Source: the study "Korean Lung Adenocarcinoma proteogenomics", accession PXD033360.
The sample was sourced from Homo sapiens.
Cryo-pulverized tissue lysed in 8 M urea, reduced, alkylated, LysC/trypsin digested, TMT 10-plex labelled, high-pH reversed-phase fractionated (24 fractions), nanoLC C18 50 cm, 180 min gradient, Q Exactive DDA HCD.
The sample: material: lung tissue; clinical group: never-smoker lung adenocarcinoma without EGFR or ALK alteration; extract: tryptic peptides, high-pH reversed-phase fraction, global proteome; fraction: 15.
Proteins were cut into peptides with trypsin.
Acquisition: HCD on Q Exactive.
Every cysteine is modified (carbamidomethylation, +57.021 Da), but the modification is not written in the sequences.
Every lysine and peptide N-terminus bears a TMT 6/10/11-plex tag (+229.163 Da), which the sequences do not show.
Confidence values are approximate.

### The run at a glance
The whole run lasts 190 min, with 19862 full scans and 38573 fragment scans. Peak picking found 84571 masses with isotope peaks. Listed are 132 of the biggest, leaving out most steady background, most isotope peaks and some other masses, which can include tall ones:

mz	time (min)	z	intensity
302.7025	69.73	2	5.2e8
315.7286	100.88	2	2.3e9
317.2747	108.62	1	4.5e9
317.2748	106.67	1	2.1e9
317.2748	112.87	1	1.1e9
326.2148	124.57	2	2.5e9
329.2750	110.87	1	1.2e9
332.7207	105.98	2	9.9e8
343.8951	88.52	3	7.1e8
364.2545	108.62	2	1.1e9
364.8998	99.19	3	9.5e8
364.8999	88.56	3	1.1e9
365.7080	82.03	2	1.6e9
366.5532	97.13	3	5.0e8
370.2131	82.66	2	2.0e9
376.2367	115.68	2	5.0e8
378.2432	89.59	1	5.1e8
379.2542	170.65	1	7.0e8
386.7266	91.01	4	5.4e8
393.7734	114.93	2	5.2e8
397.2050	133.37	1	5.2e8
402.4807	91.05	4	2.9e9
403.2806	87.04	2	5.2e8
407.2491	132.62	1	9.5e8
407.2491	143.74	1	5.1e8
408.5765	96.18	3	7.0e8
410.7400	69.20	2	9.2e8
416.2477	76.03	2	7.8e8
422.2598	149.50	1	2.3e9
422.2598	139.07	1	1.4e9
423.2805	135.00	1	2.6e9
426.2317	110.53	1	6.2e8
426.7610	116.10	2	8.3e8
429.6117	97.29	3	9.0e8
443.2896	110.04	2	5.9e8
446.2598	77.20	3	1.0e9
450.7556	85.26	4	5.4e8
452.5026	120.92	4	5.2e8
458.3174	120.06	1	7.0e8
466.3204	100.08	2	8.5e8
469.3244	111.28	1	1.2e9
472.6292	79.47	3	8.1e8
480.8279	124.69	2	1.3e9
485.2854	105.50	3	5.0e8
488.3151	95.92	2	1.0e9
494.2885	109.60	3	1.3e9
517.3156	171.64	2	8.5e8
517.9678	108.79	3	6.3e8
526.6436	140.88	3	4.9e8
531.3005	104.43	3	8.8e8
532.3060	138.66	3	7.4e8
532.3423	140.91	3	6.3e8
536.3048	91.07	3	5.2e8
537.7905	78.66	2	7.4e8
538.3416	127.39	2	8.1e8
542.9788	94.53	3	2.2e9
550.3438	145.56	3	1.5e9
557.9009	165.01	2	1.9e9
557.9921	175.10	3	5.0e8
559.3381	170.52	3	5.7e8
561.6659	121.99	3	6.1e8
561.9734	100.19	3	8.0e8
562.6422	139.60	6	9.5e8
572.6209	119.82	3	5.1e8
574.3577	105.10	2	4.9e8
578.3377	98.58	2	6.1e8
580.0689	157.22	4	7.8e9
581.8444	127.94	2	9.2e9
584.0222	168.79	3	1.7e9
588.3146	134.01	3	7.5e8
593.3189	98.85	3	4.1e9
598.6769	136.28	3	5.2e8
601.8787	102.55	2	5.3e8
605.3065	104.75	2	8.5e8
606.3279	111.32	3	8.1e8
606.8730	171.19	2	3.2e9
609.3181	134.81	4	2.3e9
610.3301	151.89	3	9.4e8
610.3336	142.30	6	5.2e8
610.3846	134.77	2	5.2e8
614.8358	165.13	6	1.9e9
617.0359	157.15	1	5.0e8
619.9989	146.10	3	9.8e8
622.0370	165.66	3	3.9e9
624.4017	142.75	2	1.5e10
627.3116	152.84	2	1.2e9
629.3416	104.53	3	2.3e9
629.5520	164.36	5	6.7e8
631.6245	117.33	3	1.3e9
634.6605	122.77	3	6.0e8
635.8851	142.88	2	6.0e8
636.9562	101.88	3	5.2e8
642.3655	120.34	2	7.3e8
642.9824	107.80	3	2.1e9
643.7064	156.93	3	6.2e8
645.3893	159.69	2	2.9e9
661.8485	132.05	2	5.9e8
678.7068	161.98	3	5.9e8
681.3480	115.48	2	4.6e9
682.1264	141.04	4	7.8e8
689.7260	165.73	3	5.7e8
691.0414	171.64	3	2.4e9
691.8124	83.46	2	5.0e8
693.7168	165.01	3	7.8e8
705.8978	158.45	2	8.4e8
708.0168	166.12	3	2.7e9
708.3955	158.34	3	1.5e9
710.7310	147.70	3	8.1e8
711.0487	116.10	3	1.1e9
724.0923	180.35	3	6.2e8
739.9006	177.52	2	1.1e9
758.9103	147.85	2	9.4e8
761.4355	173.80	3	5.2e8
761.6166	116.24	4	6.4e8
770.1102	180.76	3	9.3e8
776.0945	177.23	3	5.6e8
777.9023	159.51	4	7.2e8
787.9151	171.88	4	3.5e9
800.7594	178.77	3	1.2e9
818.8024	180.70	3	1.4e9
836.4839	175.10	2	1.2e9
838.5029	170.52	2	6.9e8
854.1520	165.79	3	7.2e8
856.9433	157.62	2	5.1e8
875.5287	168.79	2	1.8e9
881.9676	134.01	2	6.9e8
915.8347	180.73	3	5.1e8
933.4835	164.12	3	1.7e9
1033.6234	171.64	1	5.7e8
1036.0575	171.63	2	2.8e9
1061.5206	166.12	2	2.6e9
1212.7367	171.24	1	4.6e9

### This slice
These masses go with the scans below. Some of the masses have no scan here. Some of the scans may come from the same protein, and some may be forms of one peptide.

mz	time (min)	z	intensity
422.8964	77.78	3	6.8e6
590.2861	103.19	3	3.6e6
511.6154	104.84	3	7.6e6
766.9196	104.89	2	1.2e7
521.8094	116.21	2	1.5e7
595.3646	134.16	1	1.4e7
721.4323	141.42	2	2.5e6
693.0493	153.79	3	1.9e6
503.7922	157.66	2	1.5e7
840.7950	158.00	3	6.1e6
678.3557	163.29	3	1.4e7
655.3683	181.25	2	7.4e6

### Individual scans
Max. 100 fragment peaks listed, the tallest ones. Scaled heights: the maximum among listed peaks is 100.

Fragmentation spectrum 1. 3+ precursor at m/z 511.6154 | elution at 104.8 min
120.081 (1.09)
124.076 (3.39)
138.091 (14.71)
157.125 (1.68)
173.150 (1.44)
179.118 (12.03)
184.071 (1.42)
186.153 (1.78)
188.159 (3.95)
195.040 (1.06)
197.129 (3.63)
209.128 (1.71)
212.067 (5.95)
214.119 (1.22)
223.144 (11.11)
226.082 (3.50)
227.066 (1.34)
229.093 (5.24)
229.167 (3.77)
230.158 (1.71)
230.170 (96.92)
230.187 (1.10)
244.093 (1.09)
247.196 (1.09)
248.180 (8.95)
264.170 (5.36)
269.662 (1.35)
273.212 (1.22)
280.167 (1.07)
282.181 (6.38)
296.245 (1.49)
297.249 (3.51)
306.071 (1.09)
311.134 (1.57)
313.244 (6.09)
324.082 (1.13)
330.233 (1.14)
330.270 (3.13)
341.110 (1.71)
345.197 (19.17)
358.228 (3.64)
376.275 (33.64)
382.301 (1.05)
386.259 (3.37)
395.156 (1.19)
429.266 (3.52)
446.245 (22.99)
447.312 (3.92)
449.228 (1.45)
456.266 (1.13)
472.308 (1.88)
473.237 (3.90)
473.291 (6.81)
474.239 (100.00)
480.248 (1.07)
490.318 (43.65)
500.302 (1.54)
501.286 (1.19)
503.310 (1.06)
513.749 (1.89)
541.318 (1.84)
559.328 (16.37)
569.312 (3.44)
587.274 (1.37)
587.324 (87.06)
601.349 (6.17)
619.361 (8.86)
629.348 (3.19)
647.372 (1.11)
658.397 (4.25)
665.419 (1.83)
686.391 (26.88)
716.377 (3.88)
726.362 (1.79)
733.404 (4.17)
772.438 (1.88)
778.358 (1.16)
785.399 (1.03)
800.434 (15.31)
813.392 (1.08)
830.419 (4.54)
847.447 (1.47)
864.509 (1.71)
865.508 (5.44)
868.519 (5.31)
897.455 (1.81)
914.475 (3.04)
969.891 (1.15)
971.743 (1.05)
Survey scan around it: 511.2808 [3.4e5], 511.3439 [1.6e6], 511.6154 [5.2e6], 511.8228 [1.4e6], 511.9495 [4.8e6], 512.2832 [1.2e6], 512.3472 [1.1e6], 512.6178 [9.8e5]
Annotation: 376.275 y1; 490.318 y2; 619.361 y3; 733.404 y4; 847.447 y5; 345.197 b1; 474.239 b2; 587.324 b3; 686.391 b4; 800.434 b5; 914.475 b6; 472.308 y2-H2O; 473.291 y2-NH3; 601.349 y3-H2O; 716.377 y4-NH3; 830.419 y5-NH3; 569.312 b3-H2O; 897.455 b6-NH3; 446.245 a2; 559.328 a3; 658.397 a4; 772.438 a5; 214.119 int. VN; 226.082 int. NE-H2O; 229.093 int. NN; 244.093 int. NE; 230.170 tag ion
Top hit: DEIVNNENK - 0.99
From: Protein disulfide-isomerase A3 (PDIA3, P30101)

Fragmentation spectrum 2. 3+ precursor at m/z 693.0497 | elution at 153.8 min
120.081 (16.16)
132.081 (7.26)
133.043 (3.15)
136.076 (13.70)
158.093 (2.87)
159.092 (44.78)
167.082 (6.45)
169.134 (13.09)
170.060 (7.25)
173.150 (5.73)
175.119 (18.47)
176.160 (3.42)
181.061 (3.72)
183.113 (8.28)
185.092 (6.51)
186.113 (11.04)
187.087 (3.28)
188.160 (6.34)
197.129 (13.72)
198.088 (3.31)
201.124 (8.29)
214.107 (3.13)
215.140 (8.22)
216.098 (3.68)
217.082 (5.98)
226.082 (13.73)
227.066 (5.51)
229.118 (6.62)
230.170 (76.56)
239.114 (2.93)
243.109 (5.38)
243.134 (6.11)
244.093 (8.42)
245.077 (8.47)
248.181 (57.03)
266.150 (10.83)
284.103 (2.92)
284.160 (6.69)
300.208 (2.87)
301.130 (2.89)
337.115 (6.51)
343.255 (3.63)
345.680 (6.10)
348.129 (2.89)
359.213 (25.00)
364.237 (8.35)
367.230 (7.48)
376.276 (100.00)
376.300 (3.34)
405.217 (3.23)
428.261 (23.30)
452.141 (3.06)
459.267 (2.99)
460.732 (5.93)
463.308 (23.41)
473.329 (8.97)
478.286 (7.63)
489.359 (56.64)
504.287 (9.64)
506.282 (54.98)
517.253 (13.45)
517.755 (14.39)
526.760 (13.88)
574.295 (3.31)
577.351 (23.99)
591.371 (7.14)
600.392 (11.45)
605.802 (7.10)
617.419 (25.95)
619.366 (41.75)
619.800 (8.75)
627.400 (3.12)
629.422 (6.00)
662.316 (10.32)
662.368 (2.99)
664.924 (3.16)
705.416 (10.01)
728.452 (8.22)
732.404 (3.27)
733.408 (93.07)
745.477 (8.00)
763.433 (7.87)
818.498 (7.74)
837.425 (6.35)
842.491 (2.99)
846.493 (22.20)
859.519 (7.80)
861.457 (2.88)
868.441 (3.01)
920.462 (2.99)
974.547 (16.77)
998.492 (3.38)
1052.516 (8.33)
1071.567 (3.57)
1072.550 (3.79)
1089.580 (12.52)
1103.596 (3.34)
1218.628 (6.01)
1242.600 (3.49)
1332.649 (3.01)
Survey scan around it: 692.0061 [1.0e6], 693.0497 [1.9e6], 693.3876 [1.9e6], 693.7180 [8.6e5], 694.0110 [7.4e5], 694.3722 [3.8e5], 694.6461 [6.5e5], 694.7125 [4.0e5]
Annotation: 376.276 y1; 489.359 y2; 617.419 y3; 745.477 y4; 859.519 y5; 1103.596 y7; 359.213 b1; 506.282 b2; 619.366 b3; 733.408 b4; 846.493 b5; 974.547 b6; 1089.580 b7; 1218.628 b8; 600.392 y3-NH3; 728.452 y4-NH3; 842.491 y5-NH3; 1071.567 b7-H2O; 1072.550 b7-NH3; 478.286 a2; 591.371 a3; 705.416 a4; 818.498 a5; 216.098 int. QD-CO; 217.082 int. DE-CO; 227.066 int. DE-H2O; 243.109 int. NQ; 244.093 int. QD; 245.077 int. DE; 120.081 immonium F; 230.170 tag ion
Top hit: EFLNLQDENQQLK - 0.99
From: RUN and FYVE domain-containing protein 2 (RUFY2, Q8WXA3)

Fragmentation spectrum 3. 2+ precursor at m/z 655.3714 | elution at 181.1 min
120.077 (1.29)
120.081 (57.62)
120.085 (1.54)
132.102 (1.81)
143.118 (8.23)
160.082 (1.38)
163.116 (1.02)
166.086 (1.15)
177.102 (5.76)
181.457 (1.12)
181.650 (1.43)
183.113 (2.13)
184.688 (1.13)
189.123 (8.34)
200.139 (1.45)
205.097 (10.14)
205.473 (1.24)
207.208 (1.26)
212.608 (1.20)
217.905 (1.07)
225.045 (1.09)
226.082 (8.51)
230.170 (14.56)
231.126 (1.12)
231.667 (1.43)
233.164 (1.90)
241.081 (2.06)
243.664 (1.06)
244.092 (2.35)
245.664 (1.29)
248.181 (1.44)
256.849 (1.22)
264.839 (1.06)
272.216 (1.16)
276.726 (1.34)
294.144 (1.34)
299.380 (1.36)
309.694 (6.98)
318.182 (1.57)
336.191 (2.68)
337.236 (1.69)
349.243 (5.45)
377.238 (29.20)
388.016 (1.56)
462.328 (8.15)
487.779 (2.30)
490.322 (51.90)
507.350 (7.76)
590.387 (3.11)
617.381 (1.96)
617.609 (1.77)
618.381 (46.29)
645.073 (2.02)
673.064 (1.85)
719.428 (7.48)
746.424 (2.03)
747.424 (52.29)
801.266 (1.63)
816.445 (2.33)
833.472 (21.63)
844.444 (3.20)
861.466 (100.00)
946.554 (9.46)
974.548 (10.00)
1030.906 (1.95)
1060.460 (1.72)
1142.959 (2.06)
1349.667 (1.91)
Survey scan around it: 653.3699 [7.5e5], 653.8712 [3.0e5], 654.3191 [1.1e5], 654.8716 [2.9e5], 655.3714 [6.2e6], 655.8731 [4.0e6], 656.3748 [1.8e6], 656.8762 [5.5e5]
Annotation: 132.102 y1; 189.123 y2; 336.191 y3; 377.238 b1; 490.322 b2; 618.381 b3; 747.424 b4; 861.466 b5; 974.548 b6; 318.182 y3-H2O; 844.444 b5-NH3; 349.243 a1; 462.328 a2; 590.387 a3; 719.428 a4; 833.472 a5; 946.554 a6; 177.102 int. FG-CO; 205.097 int. FG; 226.082 int. EN-H2O; 244.092 int. EN; 120.081 immonium F; 230.170 tag ion
Top hit: FIQENIFGI - 0.99
From: Protein disulfide-isomerase A3 (PDIA3, P30101)

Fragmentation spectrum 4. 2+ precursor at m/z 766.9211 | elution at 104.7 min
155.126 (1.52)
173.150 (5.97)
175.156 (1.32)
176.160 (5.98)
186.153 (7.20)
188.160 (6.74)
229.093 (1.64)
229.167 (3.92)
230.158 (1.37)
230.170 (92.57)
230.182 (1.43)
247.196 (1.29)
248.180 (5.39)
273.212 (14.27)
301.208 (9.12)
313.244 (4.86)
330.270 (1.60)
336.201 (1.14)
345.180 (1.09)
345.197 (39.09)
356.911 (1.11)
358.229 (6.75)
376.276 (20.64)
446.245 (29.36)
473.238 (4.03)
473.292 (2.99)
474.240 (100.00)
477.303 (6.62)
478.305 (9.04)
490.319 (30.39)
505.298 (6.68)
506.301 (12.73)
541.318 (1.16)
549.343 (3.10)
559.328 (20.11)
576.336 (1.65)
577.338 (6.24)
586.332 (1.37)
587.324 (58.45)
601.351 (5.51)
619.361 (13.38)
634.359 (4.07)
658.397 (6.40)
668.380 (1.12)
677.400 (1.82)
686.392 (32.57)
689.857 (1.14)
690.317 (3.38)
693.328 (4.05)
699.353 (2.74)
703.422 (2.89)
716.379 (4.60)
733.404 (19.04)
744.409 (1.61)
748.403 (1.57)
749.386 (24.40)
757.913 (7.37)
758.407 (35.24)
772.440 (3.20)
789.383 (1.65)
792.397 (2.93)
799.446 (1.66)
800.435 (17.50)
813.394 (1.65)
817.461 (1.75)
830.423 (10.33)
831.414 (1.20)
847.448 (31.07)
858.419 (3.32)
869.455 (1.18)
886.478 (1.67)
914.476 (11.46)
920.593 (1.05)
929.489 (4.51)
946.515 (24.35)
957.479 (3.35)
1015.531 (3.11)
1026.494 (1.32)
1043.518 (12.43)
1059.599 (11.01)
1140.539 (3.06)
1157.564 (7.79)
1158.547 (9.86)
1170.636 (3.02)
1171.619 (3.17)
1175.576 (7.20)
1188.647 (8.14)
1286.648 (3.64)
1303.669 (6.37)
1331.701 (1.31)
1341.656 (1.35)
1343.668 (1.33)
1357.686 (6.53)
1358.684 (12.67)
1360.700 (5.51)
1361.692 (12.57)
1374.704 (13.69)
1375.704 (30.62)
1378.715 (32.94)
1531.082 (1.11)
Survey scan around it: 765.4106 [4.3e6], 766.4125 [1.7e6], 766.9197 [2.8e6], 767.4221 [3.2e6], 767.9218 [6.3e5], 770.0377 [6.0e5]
Same neutral mass as scan 1, at another charge and at about the same time. Recurring here: that scan's b4, b5, b6, y1, y2, y3, y4 and y5.
Annotation: 376.276 y1; 490.319 y2; 619.361 y3; 733.404 y4; 847.448 y5; 946.515 y6; 1059.599 y7; 1188.647 y8; 345.197 b1; 474.240 b2; 587.324 b3; 686.392 b4; 800.435 b5; 914.476 b6; 1043.518 b7; 1157.564 b8; 473.292 y2-NH3; 601.351 y3-H2O; 716.379 y4-NH3; 830.423 y5-NH3; 929.489 y6-NH3; 1170.636 y8-H2O; 1171.619 y8-NH3; 668.380 b4-H2O; 1026.494 b7-NH3; 1140.539 b8-NH3; 446.245 a2; 559.328 a3; 658.397 a4; 772.440 a5; 886.478 a6; 1015.531 a7; 757.913 prec-H2O^2+; 758.407 prec-NH3^2+; 229.093 int. NN; 230.170 tag ion
Top hit: DEIVNNENK - 0.99
From: Protein disulfide-isomerase A3 (PDIA3, P30101)

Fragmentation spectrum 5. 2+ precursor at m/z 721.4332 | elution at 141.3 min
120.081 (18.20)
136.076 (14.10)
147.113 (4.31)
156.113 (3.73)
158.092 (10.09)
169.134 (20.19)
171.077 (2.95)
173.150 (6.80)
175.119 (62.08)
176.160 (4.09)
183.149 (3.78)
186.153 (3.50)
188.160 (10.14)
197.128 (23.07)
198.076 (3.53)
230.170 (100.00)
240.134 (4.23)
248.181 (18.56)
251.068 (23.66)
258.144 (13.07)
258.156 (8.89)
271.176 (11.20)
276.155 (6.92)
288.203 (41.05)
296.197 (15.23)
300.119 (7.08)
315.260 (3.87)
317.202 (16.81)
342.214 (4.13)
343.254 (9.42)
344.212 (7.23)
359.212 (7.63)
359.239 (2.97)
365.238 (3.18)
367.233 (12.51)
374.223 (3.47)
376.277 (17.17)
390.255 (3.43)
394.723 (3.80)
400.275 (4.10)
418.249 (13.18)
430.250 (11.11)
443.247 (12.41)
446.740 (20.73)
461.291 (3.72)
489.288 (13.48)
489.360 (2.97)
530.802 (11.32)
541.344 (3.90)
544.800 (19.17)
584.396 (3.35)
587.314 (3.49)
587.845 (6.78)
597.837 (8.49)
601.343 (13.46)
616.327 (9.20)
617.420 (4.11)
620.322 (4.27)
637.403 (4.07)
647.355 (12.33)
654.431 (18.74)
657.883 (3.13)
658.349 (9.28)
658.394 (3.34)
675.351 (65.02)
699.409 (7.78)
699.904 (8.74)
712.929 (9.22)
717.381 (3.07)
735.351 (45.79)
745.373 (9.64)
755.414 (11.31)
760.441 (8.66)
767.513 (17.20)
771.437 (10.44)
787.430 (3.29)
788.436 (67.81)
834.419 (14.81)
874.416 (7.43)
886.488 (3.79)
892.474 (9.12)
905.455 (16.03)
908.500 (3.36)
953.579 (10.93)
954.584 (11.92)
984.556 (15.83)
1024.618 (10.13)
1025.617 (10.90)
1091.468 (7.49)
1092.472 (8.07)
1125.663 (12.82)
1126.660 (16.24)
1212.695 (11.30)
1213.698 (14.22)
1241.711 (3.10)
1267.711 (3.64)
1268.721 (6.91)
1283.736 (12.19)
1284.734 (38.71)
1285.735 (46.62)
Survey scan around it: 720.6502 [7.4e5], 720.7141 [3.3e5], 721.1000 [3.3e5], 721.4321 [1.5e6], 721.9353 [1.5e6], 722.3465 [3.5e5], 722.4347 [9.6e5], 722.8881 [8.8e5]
Annotation: 175.119 y1; 288.203 y2; 359.239 y3; 654.431 y6; 767.513 y7; 953.579 y9; 1024.618 y10; 1125.663 y11; 317.202 b1; 418.249 b2; 489.288 b3; 675.351 b5; 788.436 b6; 984.556 b8; 158.092 y1-NH3; 271.176 y2-NH3; 342.214 y3-NH3; 637.403 y6-NH3; 390.255 a2; 461.291 a3; 647.355 a5; 760.441 a6; 296.197 int. PVV; 367.233 int. PVVA; 230.170 tag ion; 954.584 y9 M+1; 1025.617 y10 M+1; 1126.660 y11 M+1
Top hit: STAGEIPVVAIR - 0.99
From: Protein disulfide-isomerase A3 (PDIA3, P30101)

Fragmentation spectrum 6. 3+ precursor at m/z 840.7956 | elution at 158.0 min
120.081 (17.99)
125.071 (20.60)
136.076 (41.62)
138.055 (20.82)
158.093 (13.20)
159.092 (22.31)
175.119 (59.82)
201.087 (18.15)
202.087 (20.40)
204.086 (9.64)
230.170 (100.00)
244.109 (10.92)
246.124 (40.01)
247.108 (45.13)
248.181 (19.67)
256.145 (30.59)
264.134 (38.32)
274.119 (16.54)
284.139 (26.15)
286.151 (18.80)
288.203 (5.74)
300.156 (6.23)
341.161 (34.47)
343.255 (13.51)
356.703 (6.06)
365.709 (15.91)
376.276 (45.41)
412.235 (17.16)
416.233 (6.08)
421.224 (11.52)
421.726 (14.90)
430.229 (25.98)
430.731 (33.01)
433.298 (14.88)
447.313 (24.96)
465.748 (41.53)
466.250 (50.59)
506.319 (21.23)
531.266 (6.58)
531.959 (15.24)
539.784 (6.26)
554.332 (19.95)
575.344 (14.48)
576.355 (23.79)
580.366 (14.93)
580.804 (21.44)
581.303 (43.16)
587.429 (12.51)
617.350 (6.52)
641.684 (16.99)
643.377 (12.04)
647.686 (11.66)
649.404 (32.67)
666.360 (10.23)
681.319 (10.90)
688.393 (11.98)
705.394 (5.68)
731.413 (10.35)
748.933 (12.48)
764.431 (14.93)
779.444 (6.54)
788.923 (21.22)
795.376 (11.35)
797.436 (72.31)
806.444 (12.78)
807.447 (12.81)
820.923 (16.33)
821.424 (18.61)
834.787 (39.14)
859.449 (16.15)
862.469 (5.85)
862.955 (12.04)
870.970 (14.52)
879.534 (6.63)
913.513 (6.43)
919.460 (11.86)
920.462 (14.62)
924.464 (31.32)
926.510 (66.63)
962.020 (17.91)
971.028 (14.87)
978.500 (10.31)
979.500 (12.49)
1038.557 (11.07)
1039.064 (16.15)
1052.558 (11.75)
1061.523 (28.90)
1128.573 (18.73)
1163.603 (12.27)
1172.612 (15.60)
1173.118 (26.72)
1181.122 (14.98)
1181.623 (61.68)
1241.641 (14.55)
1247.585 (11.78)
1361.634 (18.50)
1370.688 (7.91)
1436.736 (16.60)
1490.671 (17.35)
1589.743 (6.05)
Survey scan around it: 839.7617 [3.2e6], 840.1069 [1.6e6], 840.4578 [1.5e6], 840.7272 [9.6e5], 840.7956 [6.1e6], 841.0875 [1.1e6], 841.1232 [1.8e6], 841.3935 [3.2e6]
Annotation: 175.119 y1; 666.360 y5; 779.444 y6; 926.510 y7; 1128.573 y9; 1370.688 y11; 820.923 y14^2+; 587.429 b1; 879.534 b3; 575.344 b6^2+; 797.436 b10^2+; 870.970 b11^2+; 971.028 b13^2+; 1052.558 b14^2+; 158.093 y1-NH3; 286.151 y2-NH3; 731.413 b9-NH3^2+; 788.923 b10-NH3^2+; 962.020 b13-H2O^2+; 834.787 prec-NH3^3+; 120.081 immonium F; 136.076 immonium Y; 230.170 tag ion; 821.424 y14^2+ M+1
Top hit: KYEGGRELSDFISYLQR with an M+1 precursor - 0.99
From: Protein disulfide-isomerase A3 (PDIA3, P30101)

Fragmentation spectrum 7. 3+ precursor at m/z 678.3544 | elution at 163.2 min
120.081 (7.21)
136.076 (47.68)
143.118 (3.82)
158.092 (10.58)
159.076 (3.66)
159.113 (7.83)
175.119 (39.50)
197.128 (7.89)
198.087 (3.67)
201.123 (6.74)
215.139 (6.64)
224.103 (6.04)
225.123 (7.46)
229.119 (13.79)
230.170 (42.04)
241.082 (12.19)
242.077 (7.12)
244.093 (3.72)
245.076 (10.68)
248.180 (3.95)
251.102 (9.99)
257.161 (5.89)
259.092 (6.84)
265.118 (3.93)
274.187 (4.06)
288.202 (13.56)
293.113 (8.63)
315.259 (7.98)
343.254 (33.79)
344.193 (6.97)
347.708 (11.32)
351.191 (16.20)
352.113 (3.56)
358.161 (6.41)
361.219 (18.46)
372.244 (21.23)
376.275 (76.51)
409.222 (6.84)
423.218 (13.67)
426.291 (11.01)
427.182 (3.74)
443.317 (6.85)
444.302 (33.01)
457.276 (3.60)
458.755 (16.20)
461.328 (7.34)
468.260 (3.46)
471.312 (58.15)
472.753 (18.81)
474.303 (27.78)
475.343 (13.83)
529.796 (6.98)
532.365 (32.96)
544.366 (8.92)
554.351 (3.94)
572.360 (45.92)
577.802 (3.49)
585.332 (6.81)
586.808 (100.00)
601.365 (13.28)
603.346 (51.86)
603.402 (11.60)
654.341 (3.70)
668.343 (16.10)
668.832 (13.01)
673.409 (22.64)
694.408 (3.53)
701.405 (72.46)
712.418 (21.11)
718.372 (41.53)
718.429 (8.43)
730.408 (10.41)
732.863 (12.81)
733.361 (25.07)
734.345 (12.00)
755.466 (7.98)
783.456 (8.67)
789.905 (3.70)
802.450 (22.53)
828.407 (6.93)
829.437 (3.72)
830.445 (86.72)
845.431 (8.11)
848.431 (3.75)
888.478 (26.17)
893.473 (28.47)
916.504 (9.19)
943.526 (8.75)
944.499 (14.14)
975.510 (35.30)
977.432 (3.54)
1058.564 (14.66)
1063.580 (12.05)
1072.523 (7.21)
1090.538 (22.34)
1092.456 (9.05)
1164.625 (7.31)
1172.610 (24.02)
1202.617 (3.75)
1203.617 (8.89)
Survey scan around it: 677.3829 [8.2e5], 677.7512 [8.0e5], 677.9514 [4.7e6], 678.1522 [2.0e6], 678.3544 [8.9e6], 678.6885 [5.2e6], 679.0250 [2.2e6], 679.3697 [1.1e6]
Annotation: 175.119 y1; 274.187 y2; 361.219 y3; 474.303 y4; 603.346 y5; 718.372 y6; 888.478 y8; 975.510 y9; 1090.538 y10; 1203.617 y11; 343.254 b1; 444.302 b2; 572.360 b3; 701.405 b4; 830.445 b5; 943.526 b6; 1058.564 b7; 1202.617 b9; 158.092 y1-NH3; 257.161 y2-NH3; 344.193 y3-NH3; 457.276 y4-NH3; 585.332 y5-H2O; 1072.523 y10-H2O; 426.291 b2-H2O; 554.351 b3-H2O; 315.259 a1; 544.366 a3; 673.409 a4; 802.450 a5; 358.161 int. ELD; 230.170 tag ion
Top hit: LTQEELDSGLDELSVR - 0.90
From: PALM2-AKAP2 fusion protein (PALM2AKAP2, Q9Y2D5)

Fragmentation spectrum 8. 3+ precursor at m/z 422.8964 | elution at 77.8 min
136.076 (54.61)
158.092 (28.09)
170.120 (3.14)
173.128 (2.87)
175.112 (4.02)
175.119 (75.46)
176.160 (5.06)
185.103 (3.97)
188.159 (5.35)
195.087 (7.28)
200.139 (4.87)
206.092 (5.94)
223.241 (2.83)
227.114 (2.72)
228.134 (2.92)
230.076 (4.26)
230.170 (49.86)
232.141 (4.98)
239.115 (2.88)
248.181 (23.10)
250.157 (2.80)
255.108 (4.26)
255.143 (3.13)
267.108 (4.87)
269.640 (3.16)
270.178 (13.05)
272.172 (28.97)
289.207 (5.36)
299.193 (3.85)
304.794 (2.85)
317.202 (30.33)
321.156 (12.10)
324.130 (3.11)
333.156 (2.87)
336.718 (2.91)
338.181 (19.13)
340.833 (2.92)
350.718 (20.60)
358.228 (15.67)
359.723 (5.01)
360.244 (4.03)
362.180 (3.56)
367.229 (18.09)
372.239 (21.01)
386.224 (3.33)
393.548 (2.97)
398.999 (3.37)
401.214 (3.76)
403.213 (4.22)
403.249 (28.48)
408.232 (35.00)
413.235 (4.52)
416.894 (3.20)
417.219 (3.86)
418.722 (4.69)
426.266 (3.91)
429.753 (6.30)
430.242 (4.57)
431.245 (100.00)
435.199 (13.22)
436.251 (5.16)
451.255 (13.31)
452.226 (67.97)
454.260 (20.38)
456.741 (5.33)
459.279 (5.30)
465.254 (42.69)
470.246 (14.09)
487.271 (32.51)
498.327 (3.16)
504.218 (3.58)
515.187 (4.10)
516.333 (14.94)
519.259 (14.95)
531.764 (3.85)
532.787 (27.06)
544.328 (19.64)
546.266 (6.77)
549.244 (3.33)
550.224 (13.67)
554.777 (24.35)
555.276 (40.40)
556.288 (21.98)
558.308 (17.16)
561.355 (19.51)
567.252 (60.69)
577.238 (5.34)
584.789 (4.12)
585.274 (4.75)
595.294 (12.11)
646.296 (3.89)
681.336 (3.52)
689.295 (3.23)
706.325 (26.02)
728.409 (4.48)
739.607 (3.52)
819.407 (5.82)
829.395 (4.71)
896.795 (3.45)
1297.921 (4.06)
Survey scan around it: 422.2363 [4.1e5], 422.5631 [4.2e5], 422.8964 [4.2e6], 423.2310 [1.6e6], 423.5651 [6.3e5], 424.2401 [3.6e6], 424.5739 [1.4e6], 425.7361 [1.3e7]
Annotation: 175.119 y1; 338.181 y2; 452.226 y3; 567.252 y4; 362.180 y5^2+; 418.722 y6^2+; 317.202 b1; 431.245 b2; 544.328 b3; 350.718 b4^2+; 408.232 b5^2+; 465.254 b6^2+; 158.092 y1-NH3; 321.156 y2-NH3; 435.199 y3-NH3; 549.244 y4-H2O; 550.224 y4-NH3; 706.325 y5-NH3; 819.407 y6-NH3; 413.235 b2-H2O; 456.741 b6-NH3^2+; 289.207 a1; 403.249 a2; 516.333 a3; 416.894 prec-H2O^3+; 417.219 prec-NH3^3+; 200.139 int. NL-CO; 228.134 int. NL; 230.076 int. DN; 136.076 immonium Y; 230.170 tag ion
Top hit: SNLRDNYR - 0.99
From: Protein disulfide-isomerase A3 (PDIA3, P30101)

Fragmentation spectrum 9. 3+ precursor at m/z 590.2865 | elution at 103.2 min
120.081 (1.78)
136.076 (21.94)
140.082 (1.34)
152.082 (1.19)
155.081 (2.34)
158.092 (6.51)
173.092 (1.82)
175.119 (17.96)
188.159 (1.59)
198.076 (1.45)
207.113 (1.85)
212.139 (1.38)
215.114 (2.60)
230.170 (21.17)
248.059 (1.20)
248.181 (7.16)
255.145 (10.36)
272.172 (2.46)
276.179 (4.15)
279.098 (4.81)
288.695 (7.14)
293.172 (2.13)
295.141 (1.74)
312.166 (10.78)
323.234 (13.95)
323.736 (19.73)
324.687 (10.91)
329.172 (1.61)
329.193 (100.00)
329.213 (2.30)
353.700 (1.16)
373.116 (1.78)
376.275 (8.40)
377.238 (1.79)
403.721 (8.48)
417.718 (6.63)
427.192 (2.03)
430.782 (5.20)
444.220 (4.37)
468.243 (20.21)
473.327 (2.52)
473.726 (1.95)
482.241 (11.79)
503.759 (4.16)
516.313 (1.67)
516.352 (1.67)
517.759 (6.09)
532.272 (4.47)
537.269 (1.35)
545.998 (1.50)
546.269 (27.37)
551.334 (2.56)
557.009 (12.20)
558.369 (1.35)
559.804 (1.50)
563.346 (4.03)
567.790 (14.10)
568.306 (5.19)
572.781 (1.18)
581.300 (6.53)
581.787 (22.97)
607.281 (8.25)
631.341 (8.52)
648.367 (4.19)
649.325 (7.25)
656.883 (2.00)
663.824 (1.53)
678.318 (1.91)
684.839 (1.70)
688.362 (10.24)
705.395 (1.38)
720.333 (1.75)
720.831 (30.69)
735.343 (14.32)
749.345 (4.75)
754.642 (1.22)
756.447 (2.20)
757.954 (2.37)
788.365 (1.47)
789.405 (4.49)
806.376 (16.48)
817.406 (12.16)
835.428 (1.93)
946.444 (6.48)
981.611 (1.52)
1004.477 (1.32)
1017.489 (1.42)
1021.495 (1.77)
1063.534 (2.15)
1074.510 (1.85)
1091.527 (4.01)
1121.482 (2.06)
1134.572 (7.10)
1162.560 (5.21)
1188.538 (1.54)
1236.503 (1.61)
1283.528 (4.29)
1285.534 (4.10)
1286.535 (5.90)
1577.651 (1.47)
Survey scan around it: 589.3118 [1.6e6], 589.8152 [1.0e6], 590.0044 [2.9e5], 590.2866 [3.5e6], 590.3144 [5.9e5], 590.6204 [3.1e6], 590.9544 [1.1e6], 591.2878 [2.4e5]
Annotation: 175.119 y1; 272.172 y2; 329.193 y3; 444.220 y4; 607.281 y5; 678.318 y6; 735.343 y7; 806.376 y8; 1121.482 y11; 1236.503 y12; 377.238 b1; 648.367 b3; 324.687 b3^2+; 705.395 b4; 417.718 b5^2+; 482.241 b6^2+; 517.759 b7^2+; 1091.527 b8; 546.269 b8^2+; 1162.560 b9; 581.787 b9^2+; 720.831 b11^2+; 749.345 b12^2+; 158.092 y1-NH3; 255.145 y2-NH3; 312.166 y3-NH3; 427.192 y4-NH3; 295.141 y5-H2O^2+; 788.365 y8-H2O; 516.313 b2-NH3; 631.341 b3-NH3; 688.362 b4-NH3; 817.406 b5-NH3; 946.444 b6-NH3; 473.726 b6-NH3^2+; 1017.489 b7-NH3; 1074.510 b8-NH3; 537.269 b8-H2O^2+; 572.781 b9-H2O^2+; 1063.534 a8; 1134.572 a9; 155.081 int. GP; 279.098 int. YD; 120.081 immonium F; 136.076 immonium Y; 230.170 tag ion
Top hit: FRDGEEAGAYDGPR - 0.99
From: Protein disulfide-isomerase A3 (PDIA3, P30101)

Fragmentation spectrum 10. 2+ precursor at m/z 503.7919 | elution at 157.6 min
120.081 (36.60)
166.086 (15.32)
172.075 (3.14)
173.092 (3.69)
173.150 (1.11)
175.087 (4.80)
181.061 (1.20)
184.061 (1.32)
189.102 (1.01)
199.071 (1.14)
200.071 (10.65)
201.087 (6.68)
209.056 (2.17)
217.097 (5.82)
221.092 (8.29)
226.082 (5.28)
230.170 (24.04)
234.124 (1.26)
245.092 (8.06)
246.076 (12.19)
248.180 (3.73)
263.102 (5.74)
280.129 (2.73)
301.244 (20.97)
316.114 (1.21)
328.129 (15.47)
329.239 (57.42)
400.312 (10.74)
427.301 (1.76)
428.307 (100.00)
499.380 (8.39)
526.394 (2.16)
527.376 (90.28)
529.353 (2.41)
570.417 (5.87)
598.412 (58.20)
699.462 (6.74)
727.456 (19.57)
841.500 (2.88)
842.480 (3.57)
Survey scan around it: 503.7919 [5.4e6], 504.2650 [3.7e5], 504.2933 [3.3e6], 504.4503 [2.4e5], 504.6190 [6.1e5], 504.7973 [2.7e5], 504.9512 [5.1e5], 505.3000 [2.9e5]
Annotation: 166.086 y1; 280.129 y2; 329.239 b1; 428.307 b2; 527.376 b3; 598.412 b4; 727.456 b5; 841.500 b6; 263.102 y2-NH3; 301.244 a1; 400.312 a2; 499.380 a3; 570.417 a4; 699.462 a5; 173.092 int. AE-CO; 201.087 int. AE; 120.081 immonium F; 230.170 tag ion
Top hit: VVVAENF - 0.98
From: Protein disulfide-isomerase A3 (PDIA3, P30101)

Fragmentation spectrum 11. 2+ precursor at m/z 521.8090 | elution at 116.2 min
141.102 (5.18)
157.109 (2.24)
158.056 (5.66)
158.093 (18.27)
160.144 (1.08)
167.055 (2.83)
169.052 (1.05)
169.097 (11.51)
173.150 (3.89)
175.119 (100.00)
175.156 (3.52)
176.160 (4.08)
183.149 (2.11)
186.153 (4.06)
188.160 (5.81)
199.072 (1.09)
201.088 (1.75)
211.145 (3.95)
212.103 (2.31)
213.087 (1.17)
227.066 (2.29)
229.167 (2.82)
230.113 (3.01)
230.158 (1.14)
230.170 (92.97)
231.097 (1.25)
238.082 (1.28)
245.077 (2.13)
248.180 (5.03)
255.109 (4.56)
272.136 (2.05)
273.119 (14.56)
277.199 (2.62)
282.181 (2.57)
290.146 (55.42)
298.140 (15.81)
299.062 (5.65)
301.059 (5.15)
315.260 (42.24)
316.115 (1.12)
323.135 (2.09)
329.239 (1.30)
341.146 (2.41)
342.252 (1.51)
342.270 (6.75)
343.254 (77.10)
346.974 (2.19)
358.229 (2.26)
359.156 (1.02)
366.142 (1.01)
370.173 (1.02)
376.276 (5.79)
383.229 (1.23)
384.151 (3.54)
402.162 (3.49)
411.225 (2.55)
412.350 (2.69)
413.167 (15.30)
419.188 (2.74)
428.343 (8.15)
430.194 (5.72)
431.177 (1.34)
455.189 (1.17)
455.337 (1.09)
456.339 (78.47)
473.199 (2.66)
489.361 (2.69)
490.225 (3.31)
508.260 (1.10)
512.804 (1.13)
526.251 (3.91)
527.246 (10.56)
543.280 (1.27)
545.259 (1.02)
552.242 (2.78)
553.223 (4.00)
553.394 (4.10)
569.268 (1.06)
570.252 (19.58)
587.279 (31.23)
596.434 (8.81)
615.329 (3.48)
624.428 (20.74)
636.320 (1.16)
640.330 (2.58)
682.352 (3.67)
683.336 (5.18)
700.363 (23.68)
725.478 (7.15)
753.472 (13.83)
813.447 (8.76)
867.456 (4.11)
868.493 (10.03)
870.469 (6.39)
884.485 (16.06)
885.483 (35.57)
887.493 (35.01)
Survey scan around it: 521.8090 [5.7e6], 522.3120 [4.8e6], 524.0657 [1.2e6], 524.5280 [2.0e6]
Annotation: 175.119 y1; 290.146 y2; 419.188 y3; 490.225 y4; 587.279 y5; 700.363 y6; 343.254 b1; 456.339 b2; 553.394 b3; 624.428 b4; 753.472 b5; 868.493 b6; 157.109 y1-H2O; 158.093 y1-NH3; 272.136 y2-H2O; 273.119 y2-NH3; 402.162 y3-NH3; 473.199 y4-NH3; 569.268 y5-H2O; 570.252 y5-NH3; 682.352 y6-H2O; 683.336 y6-NH3; 315.260 a1; 428.343 a2; 596.434 a4; 725.478 a5; 512.804 prec-H2O^2+; 141.102 int. PA-CO; 169.097 int. PA; 183.149 int. LP-CO; 201.088 int. AE; 211.145 int. LP; 227.066 int. ED-H2O; 245.077 int. ED; 282.181 int. LPA; 298.140 int. PAE; 316.115 int. AED; 411.225 int. LPAE; 413.167 int. PAED; 230.170 tag ion
Top hit: ILPAEDR - 0.99
From: PALM2-AKAP2 fusion protein (PALM2AKAP2, Q9Y2D5)

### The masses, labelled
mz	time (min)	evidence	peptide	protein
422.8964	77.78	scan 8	SNLRDNYR	PDIA3
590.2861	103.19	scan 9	FRDGEEAGAYDGPR	PDIA3
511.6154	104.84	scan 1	DEIVNNENK	PDIA3
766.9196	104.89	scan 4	DEIVNNENK	PDIA3
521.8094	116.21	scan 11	ILPAEDR	PALM2AKAP2
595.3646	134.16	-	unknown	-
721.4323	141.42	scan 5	STAGEIPVVAIR	PDIA3
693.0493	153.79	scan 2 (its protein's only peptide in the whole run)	EFLNLQDENQQLK	RUFY2 (rests on one peptide)
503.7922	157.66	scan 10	VVVAENF	PDIA3
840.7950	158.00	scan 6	KYEGGRELSDFISYLQR with an M+1 precursor	PDIA3
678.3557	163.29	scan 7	LTQEELDSGLDELSVR	PALM2AKAP2
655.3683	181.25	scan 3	FIQENIFGI	PDIA3

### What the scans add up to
- Scans 1, 3, 4, 5, 6, 8, 9 and 10: 7 peptides of Protein disulfide-isomerase A3 (PDIA3, P30101). These scans cover residues 106-119, 176-183, 235-243, 318-329, 380-395 and 466-482 of its 505 residues.
- Scans 7 and 11: 2 peptides of PALM2-AKAP2 fusion protein (PALM2AKAP2, Q9Y2D5). These scans cover residues 697-712 and 874-880 of its 1103 residues.